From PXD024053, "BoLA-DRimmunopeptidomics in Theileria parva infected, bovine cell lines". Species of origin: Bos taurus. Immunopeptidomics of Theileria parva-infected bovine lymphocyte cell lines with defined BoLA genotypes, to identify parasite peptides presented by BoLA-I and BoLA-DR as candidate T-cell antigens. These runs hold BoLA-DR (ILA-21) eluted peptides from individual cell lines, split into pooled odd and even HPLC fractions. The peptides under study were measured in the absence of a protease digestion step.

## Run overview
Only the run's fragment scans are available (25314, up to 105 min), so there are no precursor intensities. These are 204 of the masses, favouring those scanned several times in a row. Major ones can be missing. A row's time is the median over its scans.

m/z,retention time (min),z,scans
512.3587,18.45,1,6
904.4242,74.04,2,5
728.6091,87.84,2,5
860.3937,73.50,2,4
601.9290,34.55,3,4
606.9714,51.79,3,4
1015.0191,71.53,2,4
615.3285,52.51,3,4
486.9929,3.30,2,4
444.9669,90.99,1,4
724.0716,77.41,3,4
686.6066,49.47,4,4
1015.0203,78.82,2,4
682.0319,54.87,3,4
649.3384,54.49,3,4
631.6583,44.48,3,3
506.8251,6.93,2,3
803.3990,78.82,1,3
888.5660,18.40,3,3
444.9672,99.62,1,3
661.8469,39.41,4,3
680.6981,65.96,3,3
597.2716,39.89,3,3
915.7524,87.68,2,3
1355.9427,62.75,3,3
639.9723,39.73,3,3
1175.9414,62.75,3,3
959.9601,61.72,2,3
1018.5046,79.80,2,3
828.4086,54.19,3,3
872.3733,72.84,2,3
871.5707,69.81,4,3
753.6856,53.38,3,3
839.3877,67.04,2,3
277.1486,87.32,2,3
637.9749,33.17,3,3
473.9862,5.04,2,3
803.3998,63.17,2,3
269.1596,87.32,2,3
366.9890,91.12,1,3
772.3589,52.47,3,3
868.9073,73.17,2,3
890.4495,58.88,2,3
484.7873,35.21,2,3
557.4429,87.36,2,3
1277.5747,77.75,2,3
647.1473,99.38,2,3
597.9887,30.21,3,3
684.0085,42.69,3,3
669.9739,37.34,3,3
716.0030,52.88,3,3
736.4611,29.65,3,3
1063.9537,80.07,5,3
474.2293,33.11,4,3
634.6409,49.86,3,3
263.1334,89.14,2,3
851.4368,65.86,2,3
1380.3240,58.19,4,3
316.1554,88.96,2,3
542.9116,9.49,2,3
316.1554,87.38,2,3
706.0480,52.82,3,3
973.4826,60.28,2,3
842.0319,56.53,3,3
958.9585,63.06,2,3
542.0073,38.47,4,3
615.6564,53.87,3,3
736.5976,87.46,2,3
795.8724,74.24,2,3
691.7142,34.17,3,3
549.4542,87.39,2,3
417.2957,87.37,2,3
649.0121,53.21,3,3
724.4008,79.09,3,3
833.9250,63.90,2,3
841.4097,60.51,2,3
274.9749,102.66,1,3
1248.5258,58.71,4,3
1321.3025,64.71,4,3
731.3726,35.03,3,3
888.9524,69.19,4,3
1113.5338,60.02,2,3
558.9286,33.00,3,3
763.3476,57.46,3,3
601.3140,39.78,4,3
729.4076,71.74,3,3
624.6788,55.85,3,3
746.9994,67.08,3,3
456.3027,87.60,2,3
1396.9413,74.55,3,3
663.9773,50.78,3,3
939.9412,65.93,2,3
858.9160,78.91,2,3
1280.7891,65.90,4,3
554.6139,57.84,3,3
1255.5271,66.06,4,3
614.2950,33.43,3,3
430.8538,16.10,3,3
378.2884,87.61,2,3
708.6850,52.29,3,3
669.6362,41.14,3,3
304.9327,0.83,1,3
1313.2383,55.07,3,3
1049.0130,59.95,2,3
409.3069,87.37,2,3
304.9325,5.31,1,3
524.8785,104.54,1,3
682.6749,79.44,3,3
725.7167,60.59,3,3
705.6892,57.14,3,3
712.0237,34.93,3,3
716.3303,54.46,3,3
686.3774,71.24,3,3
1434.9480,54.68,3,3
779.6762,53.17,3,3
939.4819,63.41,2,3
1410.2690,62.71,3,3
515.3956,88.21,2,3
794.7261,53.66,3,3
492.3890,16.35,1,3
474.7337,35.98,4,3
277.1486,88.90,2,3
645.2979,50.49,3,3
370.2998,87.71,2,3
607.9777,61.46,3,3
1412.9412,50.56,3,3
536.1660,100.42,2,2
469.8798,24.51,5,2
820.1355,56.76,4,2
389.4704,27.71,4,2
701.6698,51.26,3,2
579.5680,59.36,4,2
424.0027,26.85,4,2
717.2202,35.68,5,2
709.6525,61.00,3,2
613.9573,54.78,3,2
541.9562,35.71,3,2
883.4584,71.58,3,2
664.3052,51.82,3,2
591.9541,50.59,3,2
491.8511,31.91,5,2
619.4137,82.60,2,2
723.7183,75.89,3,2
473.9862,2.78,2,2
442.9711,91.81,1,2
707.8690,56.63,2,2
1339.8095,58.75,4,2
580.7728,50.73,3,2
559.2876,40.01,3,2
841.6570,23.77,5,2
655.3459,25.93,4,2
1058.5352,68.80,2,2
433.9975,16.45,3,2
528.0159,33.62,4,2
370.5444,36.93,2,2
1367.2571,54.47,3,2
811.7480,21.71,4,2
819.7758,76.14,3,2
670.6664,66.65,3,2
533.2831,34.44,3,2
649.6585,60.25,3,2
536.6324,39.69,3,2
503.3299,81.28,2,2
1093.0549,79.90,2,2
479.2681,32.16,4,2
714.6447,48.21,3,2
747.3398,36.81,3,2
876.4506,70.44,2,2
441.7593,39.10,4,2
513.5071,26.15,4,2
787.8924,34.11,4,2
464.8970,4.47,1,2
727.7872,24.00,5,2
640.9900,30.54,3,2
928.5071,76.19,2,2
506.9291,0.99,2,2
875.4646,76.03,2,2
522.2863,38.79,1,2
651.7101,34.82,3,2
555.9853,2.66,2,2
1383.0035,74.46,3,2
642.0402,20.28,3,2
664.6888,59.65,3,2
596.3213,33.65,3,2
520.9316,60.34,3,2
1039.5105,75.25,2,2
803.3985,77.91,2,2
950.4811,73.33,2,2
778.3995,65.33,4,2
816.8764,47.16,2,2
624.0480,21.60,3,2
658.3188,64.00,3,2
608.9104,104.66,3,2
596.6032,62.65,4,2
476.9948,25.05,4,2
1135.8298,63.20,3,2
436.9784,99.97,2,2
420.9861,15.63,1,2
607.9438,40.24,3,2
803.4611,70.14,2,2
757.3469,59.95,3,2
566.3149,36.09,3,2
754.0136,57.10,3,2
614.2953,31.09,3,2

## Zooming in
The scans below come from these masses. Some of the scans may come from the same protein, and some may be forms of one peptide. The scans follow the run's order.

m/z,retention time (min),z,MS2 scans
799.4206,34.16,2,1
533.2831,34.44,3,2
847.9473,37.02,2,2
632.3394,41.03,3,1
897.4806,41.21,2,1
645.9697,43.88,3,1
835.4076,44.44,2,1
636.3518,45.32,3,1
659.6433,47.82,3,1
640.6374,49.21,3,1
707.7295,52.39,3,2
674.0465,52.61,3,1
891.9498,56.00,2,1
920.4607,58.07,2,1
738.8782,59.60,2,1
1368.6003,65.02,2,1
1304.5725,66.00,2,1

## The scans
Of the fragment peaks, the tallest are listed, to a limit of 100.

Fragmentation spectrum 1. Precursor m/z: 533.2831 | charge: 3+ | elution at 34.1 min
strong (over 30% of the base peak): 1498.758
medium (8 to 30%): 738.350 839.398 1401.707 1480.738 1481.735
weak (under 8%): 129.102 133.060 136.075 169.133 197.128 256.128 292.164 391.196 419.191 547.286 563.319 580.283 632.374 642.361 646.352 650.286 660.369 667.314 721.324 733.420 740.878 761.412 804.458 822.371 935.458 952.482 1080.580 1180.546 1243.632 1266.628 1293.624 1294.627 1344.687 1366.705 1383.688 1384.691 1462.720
Annotated peaks:
133.060,y1
580.283,y5
667.314,y6
738.350,y7
839.398,y8
952.482,y9
1080.580,y10
1243.632,y11
1344.687,y12
1401.707,y13
1498.758,y14
197.128,b2
646.352,b6
650.286,y6-NH3
721.324,y7-NH3
822.371,y8-NH3
935.458,y9-NH3
1383.688,y13-H2O
1384.691,y13-NH3
1480.738,y14-H2O
1481.735,y14-NH3
740.878,y14-H2O^2
169.133,a2
256.128,int(PGT)
292.164,int(YK)
419.191,int(PGTY)
547.286,int(PGTYK)
660.369,int(PGTYKI)
136.075,imm. Y
Candidates: {"VPGTYKITASARGYN": "99%"}

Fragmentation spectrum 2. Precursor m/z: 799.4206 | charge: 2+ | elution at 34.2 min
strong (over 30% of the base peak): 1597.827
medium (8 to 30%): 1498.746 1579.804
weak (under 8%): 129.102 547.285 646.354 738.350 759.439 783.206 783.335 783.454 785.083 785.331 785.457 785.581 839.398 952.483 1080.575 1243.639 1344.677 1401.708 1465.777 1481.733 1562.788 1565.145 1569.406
The same neutral mass as scan 1, at another charge and at about the same time. Shared peaks include scan 1's b6, y7, y8, y9, y10, y11, y12 and y13.
Annotated peaks:
738.350,y7
839.398,y8
952.483,y9
1080.575,y10
1243.639,y11
1344.677,y12
1401.708,y13
646.354,b6
759.439,b7
1465.777,b14
1481.733,y14-NH3
1597.827,parent
547.285,int(PGTYK)
Candidates: {"VPGTYKITASARGYN": "99%"}

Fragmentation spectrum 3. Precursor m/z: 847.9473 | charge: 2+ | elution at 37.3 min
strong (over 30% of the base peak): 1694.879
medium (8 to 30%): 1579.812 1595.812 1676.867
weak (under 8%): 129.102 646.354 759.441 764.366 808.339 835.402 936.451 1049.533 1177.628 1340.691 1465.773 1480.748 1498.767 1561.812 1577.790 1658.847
Compared with scan 1, the neutral mass is about 97.05 Da heavier. Recurring here: scan 1's b6. Moved by the same mass: scan 1's y6 to 764.366 (y7 here), y7 to 835.402 (y8 here), y8 to 936.451 (y9 here), y9 to 1049.533 (y10 here), y10 to 1177.628 (y11 here).
Annotated peaks:
764.366,y7
835.402,y8
936.451,y9
1049.533,y10
1177.628,y11
1340.691,y12
1498.767,y14
1595.812,y15
646.354,b6
759.441,b7
1465.773,b14
1579.812,b15
1480.748,y14-H2O
1577.790,y15-H2O
1561.812,b15-H2O
1694.879,parent
Candidates: {"VPGTYKITASARGYNP": "99%"}

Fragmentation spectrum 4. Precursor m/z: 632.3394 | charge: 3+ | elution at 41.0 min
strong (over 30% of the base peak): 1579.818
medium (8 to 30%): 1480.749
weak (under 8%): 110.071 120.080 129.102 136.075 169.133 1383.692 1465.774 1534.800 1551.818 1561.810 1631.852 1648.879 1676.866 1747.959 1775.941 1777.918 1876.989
Annotated peaks:
1465.774,b14
1579.818,b15
1676.866,b16
1775.941,b17
1777.918,y17-H2O
1561.810,b15-H2O
169.133,a2
1551.818,a15
1648.879,a16
1747.959,a17
136.075,imm. Y
Candidates: {"VPGTYKITASARGYNPVT": "60%", "something unlisted": "40%"}

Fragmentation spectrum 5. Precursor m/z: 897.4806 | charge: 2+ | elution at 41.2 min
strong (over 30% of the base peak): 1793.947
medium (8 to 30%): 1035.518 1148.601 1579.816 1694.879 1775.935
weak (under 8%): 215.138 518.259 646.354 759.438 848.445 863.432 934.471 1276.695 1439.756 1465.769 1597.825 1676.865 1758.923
Against scan 3, the neutral mass is about 99.07 Da heavier. Shared peaks include that scan's b6, b7, b14 and b15. Shifted by that mass: that scan's y7 to 863.432 (y8 here), y8 to 934.471 (y9 here), y9 to 1035.518 (y10 here), y10 to 1148.601 (y11 here), y11 to 1276.695 (y12 here).
Annotated peaks:
215.138,y2
863.432,y8
934.471,y9
1035.518,y10
1148.601,y11
1276.695,y12
1439.756,y13
1597.825,y15
1694.879,y16
518.259,b5
646.354,b6
759.438,b7
1465.769,b14
1579.816,b15
1676.865,b16
1793.947,parent
Candidates: {"VPGTYKITASARGYNPV": "99%"}

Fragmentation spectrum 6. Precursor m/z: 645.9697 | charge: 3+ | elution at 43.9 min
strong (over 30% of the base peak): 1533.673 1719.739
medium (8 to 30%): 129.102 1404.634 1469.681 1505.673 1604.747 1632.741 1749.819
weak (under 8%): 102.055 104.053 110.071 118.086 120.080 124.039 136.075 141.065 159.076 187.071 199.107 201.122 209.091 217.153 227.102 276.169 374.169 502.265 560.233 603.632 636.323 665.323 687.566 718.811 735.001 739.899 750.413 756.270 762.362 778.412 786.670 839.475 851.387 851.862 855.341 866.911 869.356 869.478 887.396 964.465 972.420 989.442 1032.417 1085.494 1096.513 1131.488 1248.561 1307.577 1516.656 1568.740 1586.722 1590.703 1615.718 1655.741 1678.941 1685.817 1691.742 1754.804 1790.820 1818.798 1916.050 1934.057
Annotated peaks:
118.086,y1
217.153,y2
972.420,y9
1085.494,y10
1248.561,y11
762.362,y13^2
1749.819,y15
187.071,b2
560.233,b5
851.387,b7
964.465,b8
1590.703,b14
1719.739,b15
1818.798,b16
1685.817,y15-CH4SO
866.911,y15-NH3^2
1655.741,b15-CH4SO
851.862,b15-NH3^2
1754.804,b16-CH4SO
159.076,a2
1691.742,a15
374.169,int(PEF)
502.265,int(PEFK)
665.323,int(PEFKY)
778.412,int(PEFKYI)
102.055,imm. E
104.053,imm. M
110.071,imm. H
120.080,imm. F
136.075,imm. Y
Candidates: {"GEPEFKYIGNM(ox)HGNEVV": "99%"}

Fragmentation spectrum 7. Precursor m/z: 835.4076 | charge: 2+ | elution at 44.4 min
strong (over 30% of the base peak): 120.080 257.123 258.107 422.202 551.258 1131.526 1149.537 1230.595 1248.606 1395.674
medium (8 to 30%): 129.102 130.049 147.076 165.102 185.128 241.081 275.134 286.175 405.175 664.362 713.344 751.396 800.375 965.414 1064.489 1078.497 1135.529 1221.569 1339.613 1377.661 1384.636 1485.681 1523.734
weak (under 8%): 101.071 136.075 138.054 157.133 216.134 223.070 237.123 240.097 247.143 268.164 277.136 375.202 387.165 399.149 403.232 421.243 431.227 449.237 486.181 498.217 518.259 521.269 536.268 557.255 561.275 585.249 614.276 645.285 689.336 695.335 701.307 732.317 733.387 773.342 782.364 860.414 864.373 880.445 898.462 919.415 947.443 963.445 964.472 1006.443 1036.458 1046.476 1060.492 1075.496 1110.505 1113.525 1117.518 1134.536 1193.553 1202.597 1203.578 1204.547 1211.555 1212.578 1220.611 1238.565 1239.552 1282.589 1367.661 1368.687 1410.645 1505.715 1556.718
Annotated peaks:
147.076,y1
275.134,y2
422.202,y3
521.269,y4
919.415,y8
1006.443,y9
1134.536,y10
1221.569,y11
1384.636,y12
1485.681,y13
1556.718,y14
185.128,b2
286.175,b3
449.237,b4
536.268,b5
664.362,b6
751.396,b7
1078.497,b10
1149.537,b11
1248.606,b12
1395.674,b13
1523.734,b14
130.049,y1-NH3
257.123,y2-H2O
258.107,y2-NH3
405.175,y3-NH3
1117.518,y10-NH3
1204.547,y11-NH3
268.164,b3-H2O
431.227,b4-H2O
518.259,b5-H2O
733.387,b7-H2O
1060.492,b10-H2O
1131.526,b11-H2O
1230.595,b12-H2O
1377.661,b13-H2O
1505.715,b14-H2O
157.133,a2
421.243,a4
1220.611,a12
216.134,int(SK)
247.143,int(VF)
375.202,int(VFQ)
399.149,int(PDDA)
498.217,int(PDDAV)
645.285,int(PDDAVF)
101.071,imm. Q
120.080,imm. F
136.075,imm. Y
Candidates: {"IATYSKSPDDAVFQQ": "99%"}

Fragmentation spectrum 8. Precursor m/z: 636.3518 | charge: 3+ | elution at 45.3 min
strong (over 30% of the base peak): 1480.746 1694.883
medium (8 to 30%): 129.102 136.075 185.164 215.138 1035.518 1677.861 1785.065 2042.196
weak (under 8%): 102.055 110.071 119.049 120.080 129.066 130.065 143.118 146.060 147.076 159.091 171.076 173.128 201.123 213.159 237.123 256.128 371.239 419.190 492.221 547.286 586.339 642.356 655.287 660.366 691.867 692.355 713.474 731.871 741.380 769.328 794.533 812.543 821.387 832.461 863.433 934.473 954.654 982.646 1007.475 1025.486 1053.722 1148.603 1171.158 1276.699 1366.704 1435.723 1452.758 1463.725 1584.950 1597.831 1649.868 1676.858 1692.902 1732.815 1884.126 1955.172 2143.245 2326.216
Relative to scan 5, the neutral mass is about 113.09 Da heavier. Recurring here: scan 5's y2, y8, y9, y10, y11, y12, y15 and y16. Shifted by that mass: scan 5's b15 to 1692.902 (b16 here).
Annotated peaks:
215.138,y2
863.433,y8
934.473,y9
1035.518,y10
1148.603,y11
1276.699,y12
1597.831,y15
1694.883,y16
213.159,b2
1692.902,b16
1676.858,y16-H2O
1677.861,y16-NH3
185.164,a2
256.128,int(PGT)
419.190,int(PGTY)
547.286,int(PGTYK)
660.366,int(PGTYKI)
136.075,imm. Y
Candidates: {"LVPGTYKITASARGYNPV": "90%"}

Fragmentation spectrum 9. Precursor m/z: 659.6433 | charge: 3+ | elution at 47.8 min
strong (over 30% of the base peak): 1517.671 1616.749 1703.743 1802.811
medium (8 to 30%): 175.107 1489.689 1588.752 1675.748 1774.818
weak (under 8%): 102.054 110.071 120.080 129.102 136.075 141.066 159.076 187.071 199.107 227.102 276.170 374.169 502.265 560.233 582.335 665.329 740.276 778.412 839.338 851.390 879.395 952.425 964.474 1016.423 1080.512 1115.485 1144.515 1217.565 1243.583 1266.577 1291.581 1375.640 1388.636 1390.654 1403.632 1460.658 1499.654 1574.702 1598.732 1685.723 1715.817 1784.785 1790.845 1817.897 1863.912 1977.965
Against scan 6, the neutral mass is about 41.02 Da heavier. Recurring here: that scan's b2, b5, b7 and b8. Moved by the same mass: that scan's y15 to 1790.845 (y16 here).
Annotated peaks:
175.107,y2
1790.845,y16
187.071,b2
560.233,b5
851.390,b7
964.474,b8
1266.577,b11
1403.632,b12
1460.658,b13
1574.702,b14
1703.743,b15
1802.811,b16
1685.723,b15-H2O
1784.785,b16-H2O
159.076,a2
1375.640,a12
1675.748,a15
1774.818,a16
199.107,int(EP-CO)
227.102,int(EP)
276.170,int(FK)
374.169,int(PEF)
502.265,int(PEFK)
665.329,int(PEFKY)
778.412,int(PEFKYI)
102.054,imm. E
110.071,imm. H
120.080,imm. F
136.075,imm. Y
Candidates: {"GEPEFKYIGNMHGNEVVG": "99%"}

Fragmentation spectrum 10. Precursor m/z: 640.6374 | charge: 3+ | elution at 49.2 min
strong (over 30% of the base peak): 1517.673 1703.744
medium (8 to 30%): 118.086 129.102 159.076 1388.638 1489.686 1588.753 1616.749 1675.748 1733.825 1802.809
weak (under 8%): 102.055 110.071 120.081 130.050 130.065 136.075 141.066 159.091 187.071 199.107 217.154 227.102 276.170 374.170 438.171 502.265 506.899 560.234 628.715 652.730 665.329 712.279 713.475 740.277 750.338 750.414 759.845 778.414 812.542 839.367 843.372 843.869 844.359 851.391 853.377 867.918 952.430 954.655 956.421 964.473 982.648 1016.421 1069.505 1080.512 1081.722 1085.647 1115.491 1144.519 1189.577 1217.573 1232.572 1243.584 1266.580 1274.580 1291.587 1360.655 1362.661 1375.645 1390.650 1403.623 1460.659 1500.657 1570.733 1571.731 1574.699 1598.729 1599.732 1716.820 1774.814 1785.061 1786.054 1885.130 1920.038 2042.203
Compared with scan 6, the neutral mass is about 16.00 Da lighter. Shared peaks include that scan's b2, b5, b7, b8, y1 and y2. Moved by the same mass: that scan's b14 to 1574.699, b15 to 1703.744, b16 to 1802.809, y9 to 956.421, y10 to 1069.505.
Annotated peaks:
118.086,y1
217.154,y2
956.421,y9
1069.505,y10
1232.572,y11
1360.655,y12
1733.825,y15
187.071,b2
560.234,b5
851.391,b7
964.473,b8
1266.580,b11
1460.659,b13
1574.699,b14
1703.744,b15
1802.809,b16
843.372,b15-H2O^2
843.869,b15-NH3^2
159.076,a2
1675.748,a15
1774.814,a16
374.170,int(PEF)
438.171,int(HGNE)
502.265,int(PEFK)
665.329,int(PEFKY)
778.414,int(PEFKYI)
102.055,imm. E
110.071,imm. H
120.081,imm. F
136.075,imm. Y
Candidates: {"GEPEFKYIGNMHGNEVV": "99%"}

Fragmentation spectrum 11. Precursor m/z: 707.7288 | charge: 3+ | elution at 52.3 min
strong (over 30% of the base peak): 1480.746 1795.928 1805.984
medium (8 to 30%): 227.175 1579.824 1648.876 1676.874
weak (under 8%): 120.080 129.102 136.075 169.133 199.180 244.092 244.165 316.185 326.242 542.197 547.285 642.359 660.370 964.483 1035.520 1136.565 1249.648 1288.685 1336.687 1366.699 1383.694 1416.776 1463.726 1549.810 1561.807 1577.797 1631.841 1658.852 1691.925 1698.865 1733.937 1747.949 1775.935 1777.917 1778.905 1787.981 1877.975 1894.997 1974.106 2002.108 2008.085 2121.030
Annotated peaks:
316.185,y3
964.483,y9
1035.520,y10
1136.565,y11
1249.648,y12
1698.865,y16
1795.928,y17
1894.997,y18
2008.085,y19
227.175,b2
326.242,b3
1805.984,b17
2002.108,b19
1777.917,y17-H2O
1778.905,y17-NH3
1877.975,y18-NH3
1787.981,b17-H2O
199.180,a2
1974.106,a19
547.285,int(PGTYK)
660.370,int(PGTYKI)
136.075,imm. Y
Candidates: {"LLVPGTYKITASARGYNPVT": "99%"}

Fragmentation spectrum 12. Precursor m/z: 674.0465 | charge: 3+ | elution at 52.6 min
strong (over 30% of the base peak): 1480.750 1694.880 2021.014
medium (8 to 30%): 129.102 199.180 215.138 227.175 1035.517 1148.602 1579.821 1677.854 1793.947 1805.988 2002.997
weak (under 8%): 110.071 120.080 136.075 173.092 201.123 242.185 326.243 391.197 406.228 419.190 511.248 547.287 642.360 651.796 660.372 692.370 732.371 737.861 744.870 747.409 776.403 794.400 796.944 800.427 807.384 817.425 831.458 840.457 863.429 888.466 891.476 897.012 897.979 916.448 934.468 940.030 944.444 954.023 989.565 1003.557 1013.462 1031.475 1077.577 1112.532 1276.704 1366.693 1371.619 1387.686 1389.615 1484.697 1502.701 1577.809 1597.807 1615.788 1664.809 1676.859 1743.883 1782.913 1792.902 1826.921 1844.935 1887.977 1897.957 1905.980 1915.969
Compared with scan 11, this peptide measures about 101.05 Da lighter. Recurring here: that scan's b2, b3 and b17. Moved by the same mass: scan 11's y3 to 215.138 (y2 here), y9 to 863.429 (y8 here), y10 to 934.468 (y9 here), y11 to 1035.517 (y10 here), y12 to 1148.602 (y11 here).
Annotated peaks:
215.138,y2
776.403,y7
863.429,y8
934.468,y9
1035.517,y10
1148.602,y11
1276.704,y12
1694.880,y16
1793.947,y17
954.023,y18^2
227.175,b2
326.243,b3
1805.988,b17
1579.821,y15-H2O
1676.859,y16-H2O
1677.854,y16-NH3
888.466,y17-H2O^2
199.180,a2
173.092,int(TA)
242.185,int(KI)
419.190,int(PGTY)
547.287,int(PGTYK)
660.372,int(PGTYKI)
136.075,imm. Y
Candidates: {"LLVPGTYKITASARGYNPV": "99%"}

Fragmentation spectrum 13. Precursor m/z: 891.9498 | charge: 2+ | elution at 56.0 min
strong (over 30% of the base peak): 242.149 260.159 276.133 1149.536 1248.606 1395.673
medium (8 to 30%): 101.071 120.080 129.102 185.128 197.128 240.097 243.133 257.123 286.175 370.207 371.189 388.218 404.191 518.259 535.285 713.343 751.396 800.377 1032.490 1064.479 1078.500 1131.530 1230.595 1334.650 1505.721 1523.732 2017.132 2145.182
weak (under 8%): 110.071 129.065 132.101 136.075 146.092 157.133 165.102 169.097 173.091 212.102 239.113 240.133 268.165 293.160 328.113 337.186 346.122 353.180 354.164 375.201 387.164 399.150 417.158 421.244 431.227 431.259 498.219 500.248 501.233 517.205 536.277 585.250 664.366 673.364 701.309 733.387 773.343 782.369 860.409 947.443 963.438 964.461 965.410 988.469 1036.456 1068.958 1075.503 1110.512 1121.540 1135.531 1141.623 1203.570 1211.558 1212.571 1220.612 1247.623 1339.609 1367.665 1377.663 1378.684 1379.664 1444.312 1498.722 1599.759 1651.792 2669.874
Against scan 7, the neutral mass is about 113.08 Da heavier. Recurring here: that scan's b3, b6, b7, b10, b11, b12, b13 and b14. Moved by the same mass: that scan's y1 to 260.159 (y2 here), y2 to 388.218 (y3 here), y3 to 535.285 (y4 here), y8 to 1032.490 (y9 here), y10 to 1247.623 (y11 here).
Annotated peaks:
132.101,y1
260.159,y2
388.218,y3
535.285,y4
1032.490,y9
1247.623,y11
1334.650,y12
185.128,b2
286.175,b3
664.366,b6
751.396,b7
1078.500,b10
1149.536,b11
1248.606,b12
1395.673,b13
1523.732,b14
1651.792,b15
242.149,y2-H2O
243.133,y2-NH3
370.207,y3-H2O
371.189,y3-NH3
268.165,b3-H2O
431.227,b4-H2O
518.259,b5-H2O
733.387,b7-H2O
1131.530,b11-H2O
1230.595,b12-H2O
1377.663,b13-H2O
1505.721,b14-H2O
157.133,a2
1121.540,a11
1220.612,a12
173.091,int(AT)
257.123,int(QQ)
276.133,int(FQ)
328.113,int(PDD)
375.201,int(VFQ)
399.150,int(PDDA)
404.191,int(FQQ)
498.219,int(PDDAV)
101.071,imm. Q
120.080,imm. F
136.075,imm. Y
Candidates: {"IATYSKSPDDAVFQQI": "99%"}

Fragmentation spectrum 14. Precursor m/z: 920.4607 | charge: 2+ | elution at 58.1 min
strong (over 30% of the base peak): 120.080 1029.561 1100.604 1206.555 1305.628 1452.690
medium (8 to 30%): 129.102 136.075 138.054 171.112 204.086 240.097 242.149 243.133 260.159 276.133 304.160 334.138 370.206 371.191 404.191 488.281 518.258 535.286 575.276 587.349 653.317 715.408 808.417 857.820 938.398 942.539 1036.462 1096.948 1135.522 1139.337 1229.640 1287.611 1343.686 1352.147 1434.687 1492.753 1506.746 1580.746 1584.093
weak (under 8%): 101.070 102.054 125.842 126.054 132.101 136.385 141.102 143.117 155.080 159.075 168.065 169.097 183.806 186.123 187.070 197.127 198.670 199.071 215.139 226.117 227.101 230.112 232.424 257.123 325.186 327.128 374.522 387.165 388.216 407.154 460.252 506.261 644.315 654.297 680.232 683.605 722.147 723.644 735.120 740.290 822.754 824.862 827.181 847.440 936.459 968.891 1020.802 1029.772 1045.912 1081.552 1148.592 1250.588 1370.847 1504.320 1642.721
Relative to scan 13, this peptide measures about 57.02 Da heavier. Recurring here: scan 13's y1, y2, y3 and y4. Moved by the same mass: that scan's b2 to 242.149 (b3 here), b7 to 808.417 (b8 here), b10 to 1135.522 (b11 here), b11 to 1206.555 (b12 here), b12 to 1305.628 (b13 here).
Annotated peaks:
132.101,y1
260.159,y2
388.216,y3
535.286,y4
171.112,b2
242.149,b3
506.261,b5
808.417,b8
1135.522,b11
1206.555,b12
1305.628,b13
653.317,b13^2
1452.690,b14
1580.746,b15
243.133,y2-NH3
370.206,y3-H2O
371.191,y3-NH3
518.258,y4-NH3
325.186,b4-H2O
575.276,b6-H2O
1287.611,b13-H2O
644.315,b13-H2O^2
1434.687,b14-H2O
143.117,a2
159.075,int(DA-CO)
187.070,int(DA)
257.123,int(QQ)
276.133,int(FQ)
404.191,int(FQQ)
101.070,imm. Q
120.080,imm. F
136.075,imm. Y
Candidates: {"GIATYSKSPDDAVFQQI": "99%"}

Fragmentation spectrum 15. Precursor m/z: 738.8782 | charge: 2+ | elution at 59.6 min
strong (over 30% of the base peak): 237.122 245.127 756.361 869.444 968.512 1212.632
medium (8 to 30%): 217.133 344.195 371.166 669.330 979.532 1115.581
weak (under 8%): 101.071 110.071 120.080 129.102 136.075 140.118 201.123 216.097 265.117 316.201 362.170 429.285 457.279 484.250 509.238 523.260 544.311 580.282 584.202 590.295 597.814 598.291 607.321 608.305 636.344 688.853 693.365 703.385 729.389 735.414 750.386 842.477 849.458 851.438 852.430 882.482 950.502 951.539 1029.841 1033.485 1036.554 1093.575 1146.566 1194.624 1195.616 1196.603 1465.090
Annotated peaks:
371.166,y4
484.250,y5
598.291,y6
669.330,y7
756.361,y8
869.444,y9
968.512,y10
1115.581,y11
1212.632,y12
265.117,b2
362.170,b3
509.238,b4
608.305,b5
216.097,y3-H2O
580.282,y6-H2O
851.438,y9-H2O
950.502,y10-H2O
1194.624,y12-H2O
1195.616,y12-NH3
597.814,y12-H2O^2
590.295,b5-H2O
703.385,b6-H2O
237.122,a2
201.123,int(LS)
217.133,int(PF-CO)
245.127,int(PF)
344.195,int(PFV)
457.279,int(PFVL)
544.311,int(PFVLS)
110.071,imm. H
120.080,imm. F
136.075,imm. Y
Candidates: {"TYPFVLSANLHGGT": "99%"}

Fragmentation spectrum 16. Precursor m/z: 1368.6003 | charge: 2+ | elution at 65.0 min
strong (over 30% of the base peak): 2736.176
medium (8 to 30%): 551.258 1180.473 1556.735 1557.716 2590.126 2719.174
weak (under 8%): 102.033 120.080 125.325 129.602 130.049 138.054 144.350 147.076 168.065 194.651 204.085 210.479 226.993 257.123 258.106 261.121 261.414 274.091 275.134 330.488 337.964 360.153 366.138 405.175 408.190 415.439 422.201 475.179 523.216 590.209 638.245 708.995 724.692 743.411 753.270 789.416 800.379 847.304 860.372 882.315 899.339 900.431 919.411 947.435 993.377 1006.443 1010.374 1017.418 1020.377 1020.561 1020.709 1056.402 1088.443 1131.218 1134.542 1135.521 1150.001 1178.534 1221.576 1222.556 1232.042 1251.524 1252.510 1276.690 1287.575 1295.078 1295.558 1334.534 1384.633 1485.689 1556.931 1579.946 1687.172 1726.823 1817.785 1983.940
Against scan 7, the neutral mass is about 1066.39 Da heavier. The peaks in common include that scan's y3, y8, y9, y10, y11, y12, y13 and y14. Shifted by that mass: that scan's b2 to 1251.524 (b11 here), b7 to 1817.785 (b16 here), b14 to 2590.126 (b23 here).
Annotated peaks:
147.076,y1
275.134,y2
422.201,y3
919.411,y8
1006.443,y9
1134.542,y10
1221.576,y11
1384.633,y12
1485.689,y13
1556.735,y14
1726.823,y16
1983.940,y18
261.121,b2
408.190,b3
523.216,b4
638.245,b5
753.270,b6
882.315,b7
1010.374,b8
1180.473,b10
1251.524,b11
1817.785,b16
2590.126,b23
1295.558,b23^2
130.049,y1-NH3
257.123,y2-H2O
258.106,y2-NH3
405.175,y3-NH3
1334.534,b12-H2O
2736.176,parent
360.153,int(PFD)
475.179,int(PFDD)
590.209,int(PFDDD)
120.080,imm. F
Candidates: {"YPFDDDEQGIATYSKSPDDAVFQQ": "99%"}

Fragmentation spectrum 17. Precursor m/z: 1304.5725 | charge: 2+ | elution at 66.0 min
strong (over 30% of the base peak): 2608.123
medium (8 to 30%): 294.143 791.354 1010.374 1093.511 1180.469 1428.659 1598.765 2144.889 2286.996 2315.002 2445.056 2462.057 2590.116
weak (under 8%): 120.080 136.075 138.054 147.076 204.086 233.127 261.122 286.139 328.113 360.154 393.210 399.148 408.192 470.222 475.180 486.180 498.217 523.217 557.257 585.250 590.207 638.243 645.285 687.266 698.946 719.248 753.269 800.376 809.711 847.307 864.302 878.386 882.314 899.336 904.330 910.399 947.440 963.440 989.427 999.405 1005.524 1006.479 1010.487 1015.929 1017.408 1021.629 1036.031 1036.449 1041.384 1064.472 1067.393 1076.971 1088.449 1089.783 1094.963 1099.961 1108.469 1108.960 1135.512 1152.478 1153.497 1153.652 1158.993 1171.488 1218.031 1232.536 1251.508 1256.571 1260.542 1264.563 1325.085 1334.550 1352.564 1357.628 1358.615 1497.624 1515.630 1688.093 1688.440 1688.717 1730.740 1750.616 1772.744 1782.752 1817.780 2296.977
Against scan 16, the neutral mass is about 128.06 Da lighter. The peaks in common include scan 16's b5, b6, b7, b8, b10, b11, b16 and y1. Shifted by that mass: scan 16's b23 to 2462.057 (b22 here), y3 to 294.143 (y2 here), y8 to 791.354 (y7 here), y9 to 878.386 (y8 here), y10 to 1006.479 (y9 here).
Annotated peaks:
147.076,y1
294.143,y2
393.210,y3
791.354,y7
878.386,y8
1006.479,y9
1093.511,y10
1256.571,y11
1357.628,y12
1428.659,y13
1598.765,y15
2445.056,y22
261.122,b2
408.192,b3
523.217,b4
638.243,b5
753.269,b6
882.314,b7
1010.374,b8
1067.393,b9
1180.469,b10
1251.508,b11
1352.564,b12
1515.630,b13
1730.740,b15
1817.780,b16
2144.889,b19
1108.469,b20^2
2315.002,b21
2462.057,b22
864.302,b7-H2O
1334.550,b12-H2O
1497.624,b13-H2O
1099.961,b20-NH3^2
2296.977,b21-H2O
233.127,a2
1152.478,a10
2286.996,a21
2608.123,parent
286.139,int(DAV)
328.113,int(PDD)
360.154,int(PFD)
399.148,int(PDDA)
475.180,int(PFDD)
498.217,int(PDDAV)
590.207,int(PFDDD)
645.285,int(PDDAVF)
719.248,int(PFDDDE)
120.080,imm. F
136.075,imm. Y
Candidates: {"YPFDDDEQGIATYSKSPDDAVFQ": "99%"}

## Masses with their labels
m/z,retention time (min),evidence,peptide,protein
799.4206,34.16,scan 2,VPGTYKITASARGYN,CPD
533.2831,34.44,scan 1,VPGTYKITASARGYN,CPD
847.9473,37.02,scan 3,VPGTYKITASARGYNP,CPD
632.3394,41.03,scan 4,VPGTYKITASARGYNPVT (uncertain),"CPD, if the peptide is right"
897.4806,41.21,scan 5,VPGTYKITASARGYNPV,CPD
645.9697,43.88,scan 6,GEPEFKYIGNM(ox)HGNEVV,CPD
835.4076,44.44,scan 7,IATYSKSPDDAVFQQ,CPD
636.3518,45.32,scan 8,LVPGTYKITASARGYNPV,CPD
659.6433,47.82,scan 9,GEPEFKYIGNMHGNEVVG,CPD
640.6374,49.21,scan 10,GEPEFKYIGNMHGNEVV,CPD
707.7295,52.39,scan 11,LLVPGTYKITASARGYNPVT,CPD
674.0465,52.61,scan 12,LLVPGTYKITASARGYNPV,CPD
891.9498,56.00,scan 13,IATYSKSPDDAVFQQI,CPD
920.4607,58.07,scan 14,GIATYSKSPDDAVFQQI,CPD
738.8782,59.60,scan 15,TYPFVLSANLHGGT,CPD
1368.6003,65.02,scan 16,YPFDDDEQGIATYSKSPDDAVFQQ,CPD
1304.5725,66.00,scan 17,YPFDDDEQGIATYSKSPDDAVFQ,CPD

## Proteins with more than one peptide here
- Scans 1, 2, 3, 5, 6, 7, 8, 9, 10, 11, 12, 13, 14, 15, 16 and 17: 14 peptides of Carboxypeptidase D (CPD, E1BLR9). These scans cover residues 552-569, 660-673, 678-702 and 833-852 of its 1377 residues. Scan 4 may belong here too.